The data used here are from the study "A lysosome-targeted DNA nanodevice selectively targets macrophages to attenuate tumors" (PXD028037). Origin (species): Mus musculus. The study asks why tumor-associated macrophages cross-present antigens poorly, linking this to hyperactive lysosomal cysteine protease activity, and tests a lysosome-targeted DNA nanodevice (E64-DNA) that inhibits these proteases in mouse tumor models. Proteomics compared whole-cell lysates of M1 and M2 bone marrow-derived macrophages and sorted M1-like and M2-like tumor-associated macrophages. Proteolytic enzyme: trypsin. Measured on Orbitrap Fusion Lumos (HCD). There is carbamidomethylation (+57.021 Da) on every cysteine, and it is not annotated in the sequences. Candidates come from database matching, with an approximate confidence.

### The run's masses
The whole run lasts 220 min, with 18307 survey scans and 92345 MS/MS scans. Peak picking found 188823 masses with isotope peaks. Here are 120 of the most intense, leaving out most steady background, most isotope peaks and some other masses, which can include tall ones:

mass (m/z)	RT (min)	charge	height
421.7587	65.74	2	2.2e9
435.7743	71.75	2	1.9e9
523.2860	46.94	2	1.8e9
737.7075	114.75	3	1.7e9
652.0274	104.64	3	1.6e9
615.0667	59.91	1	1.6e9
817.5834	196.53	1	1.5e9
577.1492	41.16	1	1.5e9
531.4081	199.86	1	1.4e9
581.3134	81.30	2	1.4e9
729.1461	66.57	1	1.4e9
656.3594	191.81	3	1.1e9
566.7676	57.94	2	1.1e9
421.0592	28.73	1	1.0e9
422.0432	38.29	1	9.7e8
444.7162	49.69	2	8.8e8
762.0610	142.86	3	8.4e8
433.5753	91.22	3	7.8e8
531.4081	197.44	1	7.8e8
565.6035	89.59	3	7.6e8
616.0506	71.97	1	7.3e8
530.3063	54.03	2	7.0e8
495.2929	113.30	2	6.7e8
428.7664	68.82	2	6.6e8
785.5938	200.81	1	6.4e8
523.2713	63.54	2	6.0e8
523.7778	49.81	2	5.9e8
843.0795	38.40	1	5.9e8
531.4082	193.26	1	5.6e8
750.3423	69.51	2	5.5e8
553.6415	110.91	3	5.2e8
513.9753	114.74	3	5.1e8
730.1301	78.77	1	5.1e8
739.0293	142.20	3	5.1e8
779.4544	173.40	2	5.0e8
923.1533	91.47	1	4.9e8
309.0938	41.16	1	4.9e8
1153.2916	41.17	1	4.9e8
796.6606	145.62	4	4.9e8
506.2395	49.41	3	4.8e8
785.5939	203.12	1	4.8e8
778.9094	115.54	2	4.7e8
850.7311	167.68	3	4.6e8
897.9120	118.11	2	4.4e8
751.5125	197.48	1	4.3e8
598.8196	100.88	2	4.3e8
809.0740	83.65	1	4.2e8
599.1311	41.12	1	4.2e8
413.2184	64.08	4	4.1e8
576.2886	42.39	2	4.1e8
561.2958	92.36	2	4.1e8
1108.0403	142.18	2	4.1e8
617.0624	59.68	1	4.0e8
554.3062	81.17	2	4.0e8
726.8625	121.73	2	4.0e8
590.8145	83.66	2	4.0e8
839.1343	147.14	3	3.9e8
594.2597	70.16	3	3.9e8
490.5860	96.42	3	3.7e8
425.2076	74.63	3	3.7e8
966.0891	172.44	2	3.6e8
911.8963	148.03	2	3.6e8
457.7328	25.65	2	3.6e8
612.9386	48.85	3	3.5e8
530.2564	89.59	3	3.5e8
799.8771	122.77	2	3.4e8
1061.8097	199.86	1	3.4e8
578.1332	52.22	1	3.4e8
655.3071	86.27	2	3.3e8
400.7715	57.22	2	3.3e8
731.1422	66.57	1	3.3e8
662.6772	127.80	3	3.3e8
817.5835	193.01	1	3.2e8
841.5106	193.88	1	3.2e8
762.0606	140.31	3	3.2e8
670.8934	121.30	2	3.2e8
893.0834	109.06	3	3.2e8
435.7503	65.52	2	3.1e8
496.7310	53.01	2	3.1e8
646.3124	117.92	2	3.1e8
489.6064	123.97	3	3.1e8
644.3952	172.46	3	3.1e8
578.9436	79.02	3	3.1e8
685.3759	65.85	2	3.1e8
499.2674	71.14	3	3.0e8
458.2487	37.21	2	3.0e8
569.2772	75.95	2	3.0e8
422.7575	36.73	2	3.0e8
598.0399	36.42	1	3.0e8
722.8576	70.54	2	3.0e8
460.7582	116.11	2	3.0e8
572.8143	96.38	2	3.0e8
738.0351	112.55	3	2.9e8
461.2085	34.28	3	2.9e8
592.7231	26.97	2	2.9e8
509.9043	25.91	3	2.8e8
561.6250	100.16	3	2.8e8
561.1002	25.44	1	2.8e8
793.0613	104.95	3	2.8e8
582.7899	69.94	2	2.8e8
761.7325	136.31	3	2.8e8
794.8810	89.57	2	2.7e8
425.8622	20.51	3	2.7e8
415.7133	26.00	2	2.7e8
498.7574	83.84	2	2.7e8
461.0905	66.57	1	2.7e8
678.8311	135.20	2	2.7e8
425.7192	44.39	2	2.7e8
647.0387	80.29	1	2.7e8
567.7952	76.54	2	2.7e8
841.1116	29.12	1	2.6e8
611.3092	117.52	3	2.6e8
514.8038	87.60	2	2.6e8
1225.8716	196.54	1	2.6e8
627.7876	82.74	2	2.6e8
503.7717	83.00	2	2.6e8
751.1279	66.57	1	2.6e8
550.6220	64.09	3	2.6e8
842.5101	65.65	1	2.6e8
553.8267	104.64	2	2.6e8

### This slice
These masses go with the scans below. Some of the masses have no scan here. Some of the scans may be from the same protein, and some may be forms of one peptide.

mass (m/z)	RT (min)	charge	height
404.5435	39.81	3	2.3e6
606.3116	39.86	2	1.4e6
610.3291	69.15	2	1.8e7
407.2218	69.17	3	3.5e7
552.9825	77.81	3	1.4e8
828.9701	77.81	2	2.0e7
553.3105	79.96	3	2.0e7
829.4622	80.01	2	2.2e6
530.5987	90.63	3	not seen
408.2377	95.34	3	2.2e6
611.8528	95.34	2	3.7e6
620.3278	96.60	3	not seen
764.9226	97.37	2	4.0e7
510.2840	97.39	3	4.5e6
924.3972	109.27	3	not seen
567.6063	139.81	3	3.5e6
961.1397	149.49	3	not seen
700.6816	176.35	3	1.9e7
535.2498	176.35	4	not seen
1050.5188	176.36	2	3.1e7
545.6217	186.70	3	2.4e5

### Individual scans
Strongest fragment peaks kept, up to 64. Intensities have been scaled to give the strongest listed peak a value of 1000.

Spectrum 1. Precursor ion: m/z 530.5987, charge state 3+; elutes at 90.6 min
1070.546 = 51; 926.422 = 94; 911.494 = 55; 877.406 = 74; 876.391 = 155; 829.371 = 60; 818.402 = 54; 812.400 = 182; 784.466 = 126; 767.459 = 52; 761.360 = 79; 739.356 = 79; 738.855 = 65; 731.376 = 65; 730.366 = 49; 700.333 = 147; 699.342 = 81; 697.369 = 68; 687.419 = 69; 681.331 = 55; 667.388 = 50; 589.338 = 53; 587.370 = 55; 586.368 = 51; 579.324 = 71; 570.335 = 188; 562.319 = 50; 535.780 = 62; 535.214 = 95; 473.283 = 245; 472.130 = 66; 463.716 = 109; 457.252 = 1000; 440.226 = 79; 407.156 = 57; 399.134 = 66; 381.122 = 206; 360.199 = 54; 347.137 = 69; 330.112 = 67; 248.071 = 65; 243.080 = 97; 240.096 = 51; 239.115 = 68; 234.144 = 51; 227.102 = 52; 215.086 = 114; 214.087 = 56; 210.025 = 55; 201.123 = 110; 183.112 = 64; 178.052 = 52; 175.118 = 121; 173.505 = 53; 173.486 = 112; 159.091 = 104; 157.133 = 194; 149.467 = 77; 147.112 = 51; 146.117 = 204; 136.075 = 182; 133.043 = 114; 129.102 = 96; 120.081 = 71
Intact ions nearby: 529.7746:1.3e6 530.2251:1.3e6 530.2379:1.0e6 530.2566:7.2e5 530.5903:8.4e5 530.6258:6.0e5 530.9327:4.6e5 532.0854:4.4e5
Top hit: LDYQHEIESLQSK
Probability: 0.90
Peaks accounted for: Imm-Y (136.08), a2 (201.12), y1-H2O (129.10), y12++ isotope (739.36), y12++ (738.86), y9++ (535.78), y11++ (681.33), y1 (147.11), y9 (1070.55), y2 (234.14), y5 (562.32)
Apparently also in the isolation window: AGYQDMPEYENFK, 3+, precursor 531.23. Ions: b5 (535.21), y5 (700.33), y6 (829.37), y7 (926.42)

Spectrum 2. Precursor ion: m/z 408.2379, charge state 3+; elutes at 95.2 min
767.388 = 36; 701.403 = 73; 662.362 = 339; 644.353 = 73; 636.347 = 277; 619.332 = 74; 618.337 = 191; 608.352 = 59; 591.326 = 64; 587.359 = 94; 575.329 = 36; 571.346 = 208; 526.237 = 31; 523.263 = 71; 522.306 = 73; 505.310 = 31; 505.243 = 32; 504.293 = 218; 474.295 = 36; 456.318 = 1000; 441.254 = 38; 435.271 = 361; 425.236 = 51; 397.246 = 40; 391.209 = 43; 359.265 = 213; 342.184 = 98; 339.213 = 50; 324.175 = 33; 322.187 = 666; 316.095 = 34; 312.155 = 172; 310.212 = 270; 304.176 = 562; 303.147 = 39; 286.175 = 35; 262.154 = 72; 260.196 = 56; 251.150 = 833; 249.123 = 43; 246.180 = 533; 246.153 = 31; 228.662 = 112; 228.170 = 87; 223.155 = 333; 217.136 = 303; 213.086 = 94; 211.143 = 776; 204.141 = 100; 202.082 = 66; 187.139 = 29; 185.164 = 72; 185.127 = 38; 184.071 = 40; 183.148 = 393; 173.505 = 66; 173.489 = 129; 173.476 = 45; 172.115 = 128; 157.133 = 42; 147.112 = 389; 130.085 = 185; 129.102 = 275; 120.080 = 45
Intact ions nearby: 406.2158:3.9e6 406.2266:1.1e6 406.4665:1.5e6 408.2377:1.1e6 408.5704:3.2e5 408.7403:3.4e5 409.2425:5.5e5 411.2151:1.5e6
Top hit: HLAISNMPLVK
Probability: 0.99
Peaks accounted for: y4 (456.32), b2 (251.15), int PL (211.14), b3 (322.19), b3-H2O (304.18), y2 (246.18), int PL-CO (183.15), y1 (147.11), b4 (435.27), a2 (223.16), b6 (636.35), y1-H2O (129.10), int PLV (310.21), b5-H2O (504.29), y3 (359.27), b6-H2O (618.34), y1-NH3 (130.09), y4++ (228.66), int MPL (342.18), y5 (587.36), y2-H2O (228.17), y6 (701.40), b5 (522.31), int SN (202.08), a6 (608.35), int LA-CO (157.13), int SN-H2O (184.07), int MPLV (441.25), int LA (185.13), b7 (767.39)

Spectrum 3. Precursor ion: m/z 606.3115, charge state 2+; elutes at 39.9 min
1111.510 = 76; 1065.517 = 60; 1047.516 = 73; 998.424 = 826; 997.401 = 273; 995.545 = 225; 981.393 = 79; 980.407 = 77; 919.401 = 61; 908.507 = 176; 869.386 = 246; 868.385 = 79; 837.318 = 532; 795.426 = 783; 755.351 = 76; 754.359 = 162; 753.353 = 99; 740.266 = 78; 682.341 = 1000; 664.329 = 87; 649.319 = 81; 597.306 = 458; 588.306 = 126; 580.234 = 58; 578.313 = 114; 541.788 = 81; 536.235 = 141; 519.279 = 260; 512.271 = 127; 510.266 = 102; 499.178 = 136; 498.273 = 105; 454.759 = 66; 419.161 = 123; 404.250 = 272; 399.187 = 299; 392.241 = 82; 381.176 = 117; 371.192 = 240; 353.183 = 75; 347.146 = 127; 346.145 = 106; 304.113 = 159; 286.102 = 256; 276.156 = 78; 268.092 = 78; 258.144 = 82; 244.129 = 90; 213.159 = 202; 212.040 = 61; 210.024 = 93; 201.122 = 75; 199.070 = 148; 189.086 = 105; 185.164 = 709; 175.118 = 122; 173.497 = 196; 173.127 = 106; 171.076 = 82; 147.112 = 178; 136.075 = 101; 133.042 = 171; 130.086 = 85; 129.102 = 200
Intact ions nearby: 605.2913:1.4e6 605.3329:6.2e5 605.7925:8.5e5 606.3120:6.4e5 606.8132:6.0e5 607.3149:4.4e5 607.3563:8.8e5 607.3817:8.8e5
Top hit: ESSLLYDKEK
Probability: 0.99
Peaks accounted for: y5 (682.34), y6 (795.43), precursor-H2O++ (597.31), b4-H2O (399.19), y3 (404.25), y4 (519.28), b3-H2O (286.10), y8 (995.55), y1-H2O (129.10), y1 (147.11), y7 (908.51), b3 (304.11), b2-H2O (199.07), int YDKE (536.24), b5-H2O (512.27), int SL-CO (173.13), a2 (189.09), y8++ (498.27), Imm-Y (136.08), int DK (244.13), y5-H2O (664.33), y1-NH3 (130.09), y2-H2O (258.14), y9++ (541.79), y2 (276.16), int SL (201.12), b9-H2O (1047.52), y7++ (454.76), b9 (1065.52)

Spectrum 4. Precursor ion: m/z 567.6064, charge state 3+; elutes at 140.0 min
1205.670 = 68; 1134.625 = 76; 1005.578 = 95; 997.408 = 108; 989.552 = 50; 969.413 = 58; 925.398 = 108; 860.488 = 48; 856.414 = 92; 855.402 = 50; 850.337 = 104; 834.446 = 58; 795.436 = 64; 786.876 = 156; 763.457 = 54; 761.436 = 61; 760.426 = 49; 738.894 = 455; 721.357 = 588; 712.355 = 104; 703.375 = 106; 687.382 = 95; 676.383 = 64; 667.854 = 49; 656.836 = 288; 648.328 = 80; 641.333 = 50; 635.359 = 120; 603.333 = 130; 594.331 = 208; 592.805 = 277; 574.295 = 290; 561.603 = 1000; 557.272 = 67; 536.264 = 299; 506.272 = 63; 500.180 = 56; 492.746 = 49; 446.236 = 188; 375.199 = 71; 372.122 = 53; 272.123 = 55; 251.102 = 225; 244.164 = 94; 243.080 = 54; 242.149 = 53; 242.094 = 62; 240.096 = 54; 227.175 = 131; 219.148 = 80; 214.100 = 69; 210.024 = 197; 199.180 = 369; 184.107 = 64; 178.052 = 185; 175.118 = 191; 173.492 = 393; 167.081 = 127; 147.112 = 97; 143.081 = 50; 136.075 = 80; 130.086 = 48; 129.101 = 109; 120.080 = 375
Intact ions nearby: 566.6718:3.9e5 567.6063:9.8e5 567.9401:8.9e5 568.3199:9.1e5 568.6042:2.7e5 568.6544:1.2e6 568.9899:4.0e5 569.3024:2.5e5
Top hit: no confident match

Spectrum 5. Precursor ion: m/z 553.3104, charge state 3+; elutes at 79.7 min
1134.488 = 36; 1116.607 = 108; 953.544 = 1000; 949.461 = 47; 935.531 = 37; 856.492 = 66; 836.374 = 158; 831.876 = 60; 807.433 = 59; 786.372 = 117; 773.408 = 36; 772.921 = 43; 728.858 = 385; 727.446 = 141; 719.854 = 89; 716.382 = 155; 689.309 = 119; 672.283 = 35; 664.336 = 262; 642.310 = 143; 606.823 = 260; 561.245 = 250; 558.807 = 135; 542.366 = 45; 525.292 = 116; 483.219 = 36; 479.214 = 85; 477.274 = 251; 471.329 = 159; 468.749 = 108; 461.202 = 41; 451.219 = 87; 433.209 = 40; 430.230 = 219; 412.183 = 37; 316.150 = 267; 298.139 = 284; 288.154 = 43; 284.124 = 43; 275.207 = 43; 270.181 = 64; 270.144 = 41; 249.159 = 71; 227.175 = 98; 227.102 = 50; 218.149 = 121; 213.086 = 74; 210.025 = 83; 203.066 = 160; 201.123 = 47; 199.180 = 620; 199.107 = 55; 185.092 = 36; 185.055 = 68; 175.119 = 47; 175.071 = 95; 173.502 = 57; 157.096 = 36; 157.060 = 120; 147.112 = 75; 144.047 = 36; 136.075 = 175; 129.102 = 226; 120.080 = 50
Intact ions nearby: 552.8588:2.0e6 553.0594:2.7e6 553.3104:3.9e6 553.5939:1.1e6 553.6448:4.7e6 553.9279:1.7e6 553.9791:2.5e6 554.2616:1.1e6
Top hit: LIN[Deamidated]SLYPEGQAPVKK
Probability: 0.95
Peaks accounted for: y9 (953.54), a2 (199.18), int IN[Deamidated]S-H2O (298.14), int IN[Deamidated]S (316.15), y9++ (477.27), y1-H2O (129.10), Imm-Y (136.08), int N[Deamidated]S (203.07), y4 (471.33), y13++ (716.38), y7 (727.45), y10++ (558.81), b5-NH3 (525.29), y10 (1116.61), b2 (227.18), int N[Deamidated]S-CO (175.07), int N[Deamidated]SLY (479.21), y1 (147.11), int N[Deamidated]S-H2O (185.06), y8 (856.49), int PE-CO (199.11), int PE (227.10), int SL (201.12), y5 (542.37), int PEG (284.12), y14++ (772.92), y2 (275.21), int PEGQ (412.18), y9-H2O (935.53), int PEGQA (483.22)

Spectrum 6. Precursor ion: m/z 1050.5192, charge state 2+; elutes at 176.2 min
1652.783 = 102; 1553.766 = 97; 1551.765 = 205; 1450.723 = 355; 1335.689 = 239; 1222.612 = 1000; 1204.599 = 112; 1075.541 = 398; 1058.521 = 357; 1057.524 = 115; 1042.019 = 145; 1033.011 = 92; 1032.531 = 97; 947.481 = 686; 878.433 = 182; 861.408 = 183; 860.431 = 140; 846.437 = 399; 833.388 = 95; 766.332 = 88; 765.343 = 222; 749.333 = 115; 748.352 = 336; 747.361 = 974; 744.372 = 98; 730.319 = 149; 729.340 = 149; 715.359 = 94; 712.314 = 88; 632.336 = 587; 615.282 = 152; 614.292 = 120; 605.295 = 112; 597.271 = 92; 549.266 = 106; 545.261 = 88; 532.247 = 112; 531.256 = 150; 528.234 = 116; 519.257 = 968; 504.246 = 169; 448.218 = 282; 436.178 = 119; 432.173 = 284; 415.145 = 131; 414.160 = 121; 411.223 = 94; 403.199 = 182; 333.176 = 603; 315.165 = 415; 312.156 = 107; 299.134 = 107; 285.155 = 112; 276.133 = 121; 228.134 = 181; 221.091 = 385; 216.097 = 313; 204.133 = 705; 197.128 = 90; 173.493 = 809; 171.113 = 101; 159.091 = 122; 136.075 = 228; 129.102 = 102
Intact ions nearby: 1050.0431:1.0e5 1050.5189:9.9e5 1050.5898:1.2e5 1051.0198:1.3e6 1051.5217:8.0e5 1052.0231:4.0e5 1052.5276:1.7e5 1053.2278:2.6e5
Top hit: YGINTTDIFQTVDLWEGK
Probability: 0.99
Peaks accounted for: y10 (1222.61), y6 (747.36), y4 (519.26), y2 (204.13), y8 (947.48), y3 (333.18), y5 (632.34), y3-H2O (315.17), y7 (846.44), y9 (1075.54), b2 (221.09), y9-NH3 (1058.52), y12 (1450.72), int NT (216.10), int NTTD (432.17), b4 (448.22), y11 (1335.69), Imm-Y (136.08), b7 (765.34), y13 (1551.77), b8-NH3 (861.41), b8 (878.43), int IN (228.13), int DIFQ (504.25), b5-H2O (531.26), precursor-NH3++ (1042.02), Imm-W (159.09), int FQ (276.13), y9-H2O (1057.52), y10-H2O (1204.60), b5-NH3 (532.25), int GIN (285.16), b5 (549.27), y1-H2O (129.10), int GI (171.11)

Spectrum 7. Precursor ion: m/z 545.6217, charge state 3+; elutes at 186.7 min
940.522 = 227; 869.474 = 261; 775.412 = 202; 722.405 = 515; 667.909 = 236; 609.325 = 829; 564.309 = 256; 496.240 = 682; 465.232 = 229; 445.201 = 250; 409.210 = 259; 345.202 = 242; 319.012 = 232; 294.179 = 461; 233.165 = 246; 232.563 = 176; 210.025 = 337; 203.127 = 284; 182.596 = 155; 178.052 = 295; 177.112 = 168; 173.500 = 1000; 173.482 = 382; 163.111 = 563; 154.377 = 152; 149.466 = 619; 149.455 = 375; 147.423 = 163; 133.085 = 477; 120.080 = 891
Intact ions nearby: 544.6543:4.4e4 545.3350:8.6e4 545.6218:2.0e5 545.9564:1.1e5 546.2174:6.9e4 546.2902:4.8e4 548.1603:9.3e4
Top hit: MSTYLVAFIISDFK
Probability: 0.99
Peaks accounted for: Imm-F (120.08), y5 (609.33), y4 (496.24), y6 (722.41), y2 (294.18), y7 (869.47), y3 (409.21), int STYL (465.23), y8 (940.52)

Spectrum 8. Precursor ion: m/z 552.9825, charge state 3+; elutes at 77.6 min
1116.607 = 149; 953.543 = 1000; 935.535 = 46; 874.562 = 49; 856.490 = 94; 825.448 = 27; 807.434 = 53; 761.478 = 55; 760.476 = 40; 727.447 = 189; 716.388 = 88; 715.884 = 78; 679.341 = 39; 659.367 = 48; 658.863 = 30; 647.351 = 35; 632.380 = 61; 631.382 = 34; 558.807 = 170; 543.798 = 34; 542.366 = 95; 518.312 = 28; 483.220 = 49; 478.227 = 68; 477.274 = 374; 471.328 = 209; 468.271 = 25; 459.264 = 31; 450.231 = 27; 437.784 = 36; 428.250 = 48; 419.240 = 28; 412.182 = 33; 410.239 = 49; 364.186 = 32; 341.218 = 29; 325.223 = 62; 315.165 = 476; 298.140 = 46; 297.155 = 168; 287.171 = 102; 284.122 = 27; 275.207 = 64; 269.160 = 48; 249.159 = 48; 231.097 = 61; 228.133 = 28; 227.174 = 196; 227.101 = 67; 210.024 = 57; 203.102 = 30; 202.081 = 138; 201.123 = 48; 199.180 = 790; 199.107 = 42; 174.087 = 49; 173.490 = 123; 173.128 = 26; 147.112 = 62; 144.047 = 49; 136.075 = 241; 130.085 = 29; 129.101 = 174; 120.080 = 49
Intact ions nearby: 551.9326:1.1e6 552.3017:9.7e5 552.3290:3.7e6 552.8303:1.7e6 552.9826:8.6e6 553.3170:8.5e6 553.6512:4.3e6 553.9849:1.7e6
Relative to scan 5, this peptide measures about 0.98 Da lighter. Shared peaks include scan 5's y4, y5, y7, y8, y9, y9++, y10 and y10++. Moved by the same mass, divided by the ion's charge: that scan's y13++ to 715.88.
Top hit: LINSLYPEGQAPVKK
Probability: 0.99
Peaks accounted for: y9 (953.54), a2 (199.18), int INS (315.17), y9++ (477.27), Imm-Y (136.08), y4 (471.33), b2 (227.17), y7 (727.45), y1-H2O (129.10), y10++ (558.81), int QAP (297.16), y10 (1116.61), int NS (202.08), y5 (542.37), y8 (856.49), y13++ isotope (716.39), y13++ (715.88), int NSLY (478.23), int PE (227.10), y2 (275.21), y1 (147.11), int PVK (325.22), b4-H2O (410.24), int PEGQA (483.22), int NS-CO (174.09), b4 (428.25), int SL (201.12), y9-H2O (935.54), int PE-CO (199.11), int PEGQ (412.18), int SLY (364.19), y12++ (658.86), b3 (341.22), y1-NH3 (130.09), int IN (228.13), int PEG (284.12), int SL-CO (173.13), y9-H2O++ (468.27)

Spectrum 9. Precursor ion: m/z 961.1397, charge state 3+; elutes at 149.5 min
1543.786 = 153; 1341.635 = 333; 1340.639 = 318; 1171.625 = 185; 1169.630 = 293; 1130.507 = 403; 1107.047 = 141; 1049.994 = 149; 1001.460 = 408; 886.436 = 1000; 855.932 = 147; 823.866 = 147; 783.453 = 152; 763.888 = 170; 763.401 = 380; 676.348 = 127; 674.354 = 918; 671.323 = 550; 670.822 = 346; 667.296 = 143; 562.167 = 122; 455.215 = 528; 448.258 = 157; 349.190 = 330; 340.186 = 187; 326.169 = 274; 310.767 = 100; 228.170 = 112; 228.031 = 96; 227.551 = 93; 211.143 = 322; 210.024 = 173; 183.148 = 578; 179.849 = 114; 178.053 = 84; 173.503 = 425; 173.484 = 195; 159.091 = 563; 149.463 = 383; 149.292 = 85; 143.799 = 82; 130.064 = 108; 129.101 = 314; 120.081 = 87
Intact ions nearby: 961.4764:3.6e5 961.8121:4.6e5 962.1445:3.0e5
Top hit: VKVWGNVGTVEWADPIEDPDPEVMAK
Probability: 0.90
Peaks accounted for: y8 (886.44), y6 (674.35), Imm-W (159.09), y12++ isotope (671.32), int DPIE (455.22), y9 (1001.46), y10 (1130.51), y12++ (670.82), y12 isotope (1341.64), y3 (349.19), b2-NH3 (211.14), y12 (1340.64), y1-H2O (129.10), b11 (1169.63), int DPI (326.17), int PIE (340.19), y4 (448.26), b7 (783.45), y19++ (1049.99), int PIEDPD (667.30), b2 (228.17)

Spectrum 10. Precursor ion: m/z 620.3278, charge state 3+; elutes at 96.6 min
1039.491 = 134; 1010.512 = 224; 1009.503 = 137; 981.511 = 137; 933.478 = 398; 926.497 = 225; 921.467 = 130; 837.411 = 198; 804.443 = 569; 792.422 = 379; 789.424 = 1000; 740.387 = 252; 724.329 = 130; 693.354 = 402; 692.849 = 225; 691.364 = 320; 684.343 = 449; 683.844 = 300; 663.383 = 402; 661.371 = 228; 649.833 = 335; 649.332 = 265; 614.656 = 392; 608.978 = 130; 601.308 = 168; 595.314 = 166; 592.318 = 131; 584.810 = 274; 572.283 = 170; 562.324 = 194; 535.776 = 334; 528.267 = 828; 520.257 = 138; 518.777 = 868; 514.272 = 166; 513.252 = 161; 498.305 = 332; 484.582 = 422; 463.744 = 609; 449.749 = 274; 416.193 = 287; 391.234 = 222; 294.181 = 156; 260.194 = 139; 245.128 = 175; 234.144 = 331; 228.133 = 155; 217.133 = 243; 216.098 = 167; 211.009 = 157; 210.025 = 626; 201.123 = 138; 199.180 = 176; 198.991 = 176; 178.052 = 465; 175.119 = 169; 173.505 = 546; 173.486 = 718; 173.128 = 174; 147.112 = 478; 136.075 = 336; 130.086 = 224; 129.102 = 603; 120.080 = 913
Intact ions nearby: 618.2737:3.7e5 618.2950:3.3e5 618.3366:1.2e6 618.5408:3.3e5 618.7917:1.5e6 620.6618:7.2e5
Against scan 1, the neutral mass is about 269.19 Da heavier. Shared peaks include that scan's y1, y2, y5 and y9++.
Top hit: LRLDYQHEIESLQSK
Probability: 0.99
Peaks accounted for: b6 (789.42), b8++ (528.27), b7++ (463.74), y1-H2O (129.10), y7 (804.44), y1 (147.11), b11-NH3++ (684.34), y8 (933.48), precursor-NH3+++ (614.66), Imm-Y (136.08), b10++ isotope (649.83), y9++ (535.78), b4 (498.31), y2 (234.14), y6 (691.36), b11-H2O++ (683.84), b9++ (584.81), b10++ (649.33), b12-H2O++ (740.39), b5 (661.37), b11++ (692.85), b7 (926.50), y1-NH3 (130.09), y5 (562.32), int SL-CO (173.13), int QS (216.10), int SL (201.12)

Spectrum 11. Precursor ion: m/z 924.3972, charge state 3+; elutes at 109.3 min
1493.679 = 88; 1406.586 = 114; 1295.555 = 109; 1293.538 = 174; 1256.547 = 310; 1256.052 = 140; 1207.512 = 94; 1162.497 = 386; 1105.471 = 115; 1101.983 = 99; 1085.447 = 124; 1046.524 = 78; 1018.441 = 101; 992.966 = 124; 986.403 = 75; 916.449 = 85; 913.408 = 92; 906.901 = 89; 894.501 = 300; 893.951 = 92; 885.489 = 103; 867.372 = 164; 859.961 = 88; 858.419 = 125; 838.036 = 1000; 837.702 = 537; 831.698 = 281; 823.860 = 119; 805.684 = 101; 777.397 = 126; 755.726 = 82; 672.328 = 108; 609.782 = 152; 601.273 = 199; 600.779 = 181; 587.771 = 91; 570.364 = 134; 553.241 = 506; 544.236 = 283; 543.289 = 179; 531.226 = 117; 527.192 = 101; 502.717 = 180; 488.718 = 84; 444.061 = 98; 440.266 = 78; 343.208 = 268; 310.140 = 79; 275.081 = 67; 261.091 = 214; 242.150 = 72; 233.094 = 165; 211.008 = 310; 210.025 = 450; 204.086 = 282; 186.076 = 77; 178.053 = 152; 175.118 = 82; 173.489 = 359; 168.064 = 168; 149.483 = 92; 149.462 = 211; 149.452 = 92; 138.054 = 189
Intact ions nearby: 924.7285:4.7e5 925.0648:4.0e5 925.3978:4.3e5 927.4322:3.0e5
Top hit: MEPPDGCPGSVHTLMGSCWEAEPAR
Probability: 0.99
Peaks accounted for: y23+++ isotope (838.04), y23+++ (837.70), y9++ (553.24), y10 (1162.50), y23++ isotope (1256.55), y9-H2O++ (544.24), y3 (343.21), b2 (261.09), y5 (543.29), y11 (1293.54), a2 (233.09), y23++ (1256.05), y7 (858.42), y18++ (992.97), y9 (1105.47), y6 (672.33), int PPDGC (527.19), y8 (1018.44), y22++ (1207.51), y16-H2O++ (906.90), y1 (175.12), int PPD (310.14)

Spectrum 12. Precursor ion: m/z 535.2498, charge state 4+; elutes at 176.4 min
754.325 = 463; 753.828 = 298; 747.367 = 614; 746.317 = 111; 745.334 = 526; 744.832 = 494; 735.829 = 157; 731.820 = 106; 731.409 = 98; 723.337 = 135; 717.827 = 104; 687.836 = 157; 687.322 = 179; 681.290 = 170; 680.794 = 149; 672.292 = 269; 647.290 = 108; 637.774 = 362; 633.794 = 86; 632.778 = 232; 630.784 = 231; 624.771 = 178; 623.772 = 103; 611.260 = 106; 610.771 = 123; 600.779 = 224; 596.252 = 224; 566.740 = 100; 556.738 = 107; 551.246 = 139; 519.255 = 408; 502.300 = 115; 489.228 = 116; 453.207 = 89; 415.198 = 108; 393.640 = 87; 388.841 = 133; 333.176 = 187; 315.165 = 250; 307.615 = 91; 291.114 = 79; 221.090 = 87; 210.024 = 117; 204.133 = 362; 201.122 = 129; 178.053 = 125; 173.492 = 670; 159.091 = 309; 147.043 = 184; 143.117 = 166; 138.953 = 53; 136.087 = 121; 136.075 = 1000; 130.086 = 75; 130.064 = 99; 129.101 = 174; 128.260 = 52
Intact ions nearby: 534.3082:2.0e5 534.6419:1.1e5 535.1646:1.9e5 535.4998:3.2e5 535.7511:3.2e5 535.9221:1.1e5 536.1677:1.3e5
Top hit: YGINTTDIFQTVDLWEGK plus a calcium ion in place of two protons (+37.947 Da), site not determined
Probability: 0.40
Peaks accounted for: Imm-Y (136.08), y12++ isotope (745.33), y12++ (744.83), y4 (519.26), y2 (204.13), Imm-W (159.09), y3-H2O (315.17), y10++ (630.78), y3 (333.18), y11++ (687.32), y1-H2O (129.10), y12-H2O++ (735.83), b2 (221.09), y1-NH3 (130.09)

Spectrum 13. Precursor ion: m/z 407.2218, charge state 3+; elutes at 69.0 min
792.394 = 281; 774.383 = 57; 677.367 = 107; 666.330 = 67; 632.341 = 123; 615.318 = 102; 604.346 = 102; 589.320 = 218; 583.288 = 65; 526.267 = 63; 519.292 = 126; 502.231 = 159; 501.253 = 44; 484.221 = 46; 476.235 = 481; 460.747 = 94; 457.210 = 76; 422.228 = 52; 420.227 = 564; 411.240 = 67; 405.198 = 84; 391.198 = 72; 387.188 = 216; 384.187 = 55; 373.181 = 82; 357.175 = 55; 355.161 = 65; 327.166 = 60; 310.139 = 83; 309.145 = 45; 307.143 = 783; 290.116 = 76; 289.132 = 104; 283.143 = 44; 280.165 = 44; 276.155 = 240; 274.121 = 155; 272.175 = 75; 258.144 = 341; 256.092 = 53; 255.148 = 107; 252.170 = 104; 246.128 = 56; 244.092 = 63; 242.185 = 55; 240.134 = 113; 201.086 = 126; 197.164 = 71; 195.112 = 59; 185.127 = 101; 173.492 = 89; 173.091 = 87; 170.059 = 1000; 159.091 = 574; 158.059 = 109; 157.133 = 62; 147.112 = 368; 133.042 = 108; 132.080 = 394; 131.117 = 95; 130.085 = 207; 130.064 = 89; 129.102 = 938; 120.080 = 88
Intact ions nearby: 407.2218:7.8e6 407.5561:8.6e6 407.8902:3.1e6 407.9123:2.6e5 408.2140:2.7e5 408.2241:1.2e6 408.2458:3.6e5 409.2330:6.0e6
Top hit: WLKDGTVLCK
Probability: 0.99
Peaks accounted for: y1-H2O (129.10), y2 (307.14), Imm-W (159.09), y3 (420.23), y1 (147.11), int GTV (258.14), y7 (792.39), y1-NH3 (130.09), y4 (519.29), int GTV-H2O (240.13), Imm-C(cam) (133.04), y6 (677.37), y2-H2O (289.13), y8++ (460.75), y2-NH3 (290.12), a2 (272.18), b3-NH3 (411.24), b5-NH3 (583.29), b4-NH3 (526.27), y7-H2O (774.38)

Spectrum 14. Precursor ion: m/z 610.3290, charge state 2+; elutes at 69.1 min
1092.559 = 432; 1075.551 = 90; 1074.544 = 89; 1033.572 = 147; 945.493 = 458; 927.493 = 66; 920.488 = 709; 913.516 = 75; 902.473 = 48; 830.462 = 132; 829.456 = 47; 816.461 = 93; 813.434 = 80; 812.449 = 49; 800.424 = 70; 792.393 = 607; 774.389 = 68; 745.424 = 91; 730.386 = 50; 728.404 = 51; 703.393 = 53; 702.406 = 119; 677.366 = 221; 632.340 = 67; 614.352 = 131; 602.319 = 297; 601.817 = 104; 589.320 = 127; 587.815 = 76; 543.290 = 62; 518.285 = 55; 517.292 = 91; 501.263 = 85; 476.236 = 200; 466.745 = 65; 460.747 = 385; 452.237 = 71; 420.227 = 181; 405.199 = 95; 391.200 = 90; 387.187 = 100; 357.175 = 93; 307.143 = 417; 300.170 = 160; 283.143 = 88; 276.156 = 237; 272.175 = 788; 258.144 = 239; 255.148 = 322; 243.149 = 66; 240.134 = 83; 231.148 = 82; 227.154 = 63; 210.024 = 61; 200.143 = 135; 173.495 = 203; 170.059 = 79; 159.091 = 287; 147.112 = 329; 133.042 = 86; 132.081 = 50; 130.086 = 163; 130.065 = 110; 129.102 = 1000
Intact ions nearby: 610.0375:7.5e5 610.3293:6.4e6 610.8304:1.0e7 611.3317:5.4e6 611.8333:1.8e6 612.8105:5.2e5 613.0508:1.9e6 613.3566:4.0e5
Same neutral mass as scan 13, in a different charge state and at about the same time. The peaks in common include scan 13's y1, y2, y3, y6, y7 and y8++.
Top hit: WLKDGTVLCK
Probability: 0.99
Peaks accounted for: y1-H2O (129.10), a2 (272.18), y8 (920.49), y7 (792.39), y2 (307.14), y8++ (460.75), y1 (147.11), Imm-W (159.09), int GTV (258.14), y6 (677.37), y3 (420.23), y1-NH3 (130.09), b2 (300.17), y9 (1033.57), precursor-NH3++ (601.82), y9++ (517.29), Imm-C(cam) (133.04), int GTV-H2O (240.13), b8 (913.52), y8-NH3++ (452.24), b7 (800.42), y7-H2O (774.39), b4 (543.29), y8-H2O (902.47)

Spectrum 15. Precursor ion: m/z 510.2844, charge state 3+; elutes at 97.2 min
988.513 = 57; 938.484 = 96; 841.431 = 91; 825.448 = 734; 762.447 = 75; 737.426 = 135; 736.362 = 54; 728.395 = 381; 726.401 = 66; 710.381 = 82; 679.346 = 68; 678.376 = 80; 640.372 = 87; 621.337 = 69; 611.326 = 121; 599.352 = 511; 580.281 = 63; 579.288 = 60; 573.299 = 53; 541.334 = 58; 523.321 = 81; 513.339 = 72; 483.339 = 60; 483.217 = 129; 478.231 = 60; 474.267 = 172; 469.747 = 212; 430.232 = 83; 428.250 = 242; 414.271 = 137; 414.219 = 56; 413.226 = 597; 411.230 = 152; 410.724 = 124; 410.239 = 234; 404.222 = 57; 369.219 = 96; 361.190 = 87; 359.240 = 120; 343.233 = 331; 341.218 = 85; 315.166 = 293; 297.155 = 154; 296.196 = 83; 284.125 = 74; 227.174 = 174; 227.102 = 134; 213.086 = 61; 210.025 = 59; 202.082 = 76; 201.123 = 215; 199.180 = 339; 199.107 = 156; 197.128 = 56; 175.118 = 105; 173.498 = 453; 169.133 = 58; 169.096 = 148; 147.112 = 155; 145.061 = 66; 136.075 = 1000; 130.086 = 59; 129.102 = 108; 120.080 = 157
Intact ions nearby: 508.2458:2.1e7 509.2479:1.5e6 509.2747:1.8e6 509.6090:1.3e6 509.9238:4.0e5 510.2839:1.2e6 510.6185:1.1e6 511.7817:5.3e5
Compared with scan 8, the neutral mass is about 128.09 Da lighter. Recurring here: scan 8's b2, b3, b4 and y1. Moved by the same mass: scan 8's y4 to 343.23 (y3 here), y5 to 414.27 (y4 here), y7 to 599.35 (y6 here), y8 to 728.40 (y7 here), y9 to 825.45 (y8 here).
Top hit: LINSLYPEGQAPVK
Probability: 0.99
Peaks accounted for: Imm-Y (136.08), y8 (825.45), y8++ (413.23), y6 (599.35), y7 (728.40), a2 (199.18), y3 (343.23), int INS (315.17), b4 (428.25), b4-H2O (410.24), int SL (201.12), b2 (227.17), int PE-CO (199.11), y1 (147.11), int QAP (297.16), int AP (169.10), y4 (414.27), int PE (227.10), int PEGQA (483.22), y1-H2O (129.10), b3 (341.22), y7-H2O (710.38), b5-H2O (523.32), int NS (202.08), int PEG (284.13), a5 (513.34), int NSLY (478.23), y1-NH3 (130.09), int PV-CO (169.13), b5 (541.33), y8-H2O++ (404.22), y9 (988.51), int PV (197.13)

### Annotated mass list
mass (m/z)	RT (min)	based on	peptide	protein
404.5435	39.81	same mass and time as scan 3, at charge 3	ESSLLYDKEK	Erap1
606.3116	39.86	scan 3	ESSLLYDKEK	Erap1
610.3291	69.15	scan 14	WLKDGTVLCK	Tagln2
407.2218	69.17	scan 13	WLKDGTVLCK	Tagln2
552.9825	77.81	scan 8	LINSLYPEGQAPVKK	Tagln2
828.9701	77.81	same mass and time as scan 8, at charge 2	LINSLYPEGQAPVKK	Tagln2
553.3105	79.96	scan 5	LIN[Deamidated]SLYPEGQAPVKK	Tagln2
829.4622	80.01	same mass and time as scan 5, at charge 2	LIN[Deamidated]SLYPEGQAPVKK	Tagln2
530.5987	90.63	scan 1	LDYQHEIESLQSK	Clip1
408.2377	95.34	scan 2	HLAISNMPLVK	Erap1
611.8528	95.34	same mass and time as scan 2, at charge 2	HLAISNMPLVK	Erap1
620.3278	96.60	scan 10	LRLDYQHEIESLQSK	Clip1
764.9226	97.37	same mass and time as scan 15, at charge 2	LINSLYPEGQAPVK	Tagln2
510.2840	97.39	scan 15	LINSLYPEGQAPVK	Tagln2
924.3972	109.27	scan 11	MEPPDGCPGSVHTLMGSCWEAEPAR	Matk
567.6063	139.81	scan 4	unlabelled	-
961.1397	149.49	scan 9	VKVWGNVGTVEWADPIEDPDPEVMAK	Syncrip
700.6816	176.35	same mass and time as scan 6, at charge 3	YGINTTDIFQTVDLWEGK	Tagln2
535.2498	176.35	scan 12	YGINTTDIFQTVDLWEGK + a calcium ion in place of two protons (+37.947 Da) (site open) (only a guess)	Tagln2, if the peptide is right
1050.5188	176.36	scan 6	YGINTTDIFQTVDLWEGK	Tagln2
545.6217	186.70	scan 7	MSTYLVAFIISDFK	Erap1

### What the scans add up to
- Scans 1 and 10: 2 peptides of CAP-Gly domain-containing linker protein 1 (Clip1, Q922J3). These scans cover residues 619-633 of its 1391 residues.
- Scans 2, 3 and 7: 3 peptides of Endoplasmic reticulum aminopeptidase 1 (Erap1, Q9EQH2). These scans cover residues 202-212, 231-244 and 318-327 of its 930 residues.
- Scans 5, 6, 8, 13, 14 and 15: 4 peptides of Transgelin-2 (Tagln2, Q9WVA4). These scans cover residues 55-79 and 103-120 of its 199 residues. Scan 12 may belong here too.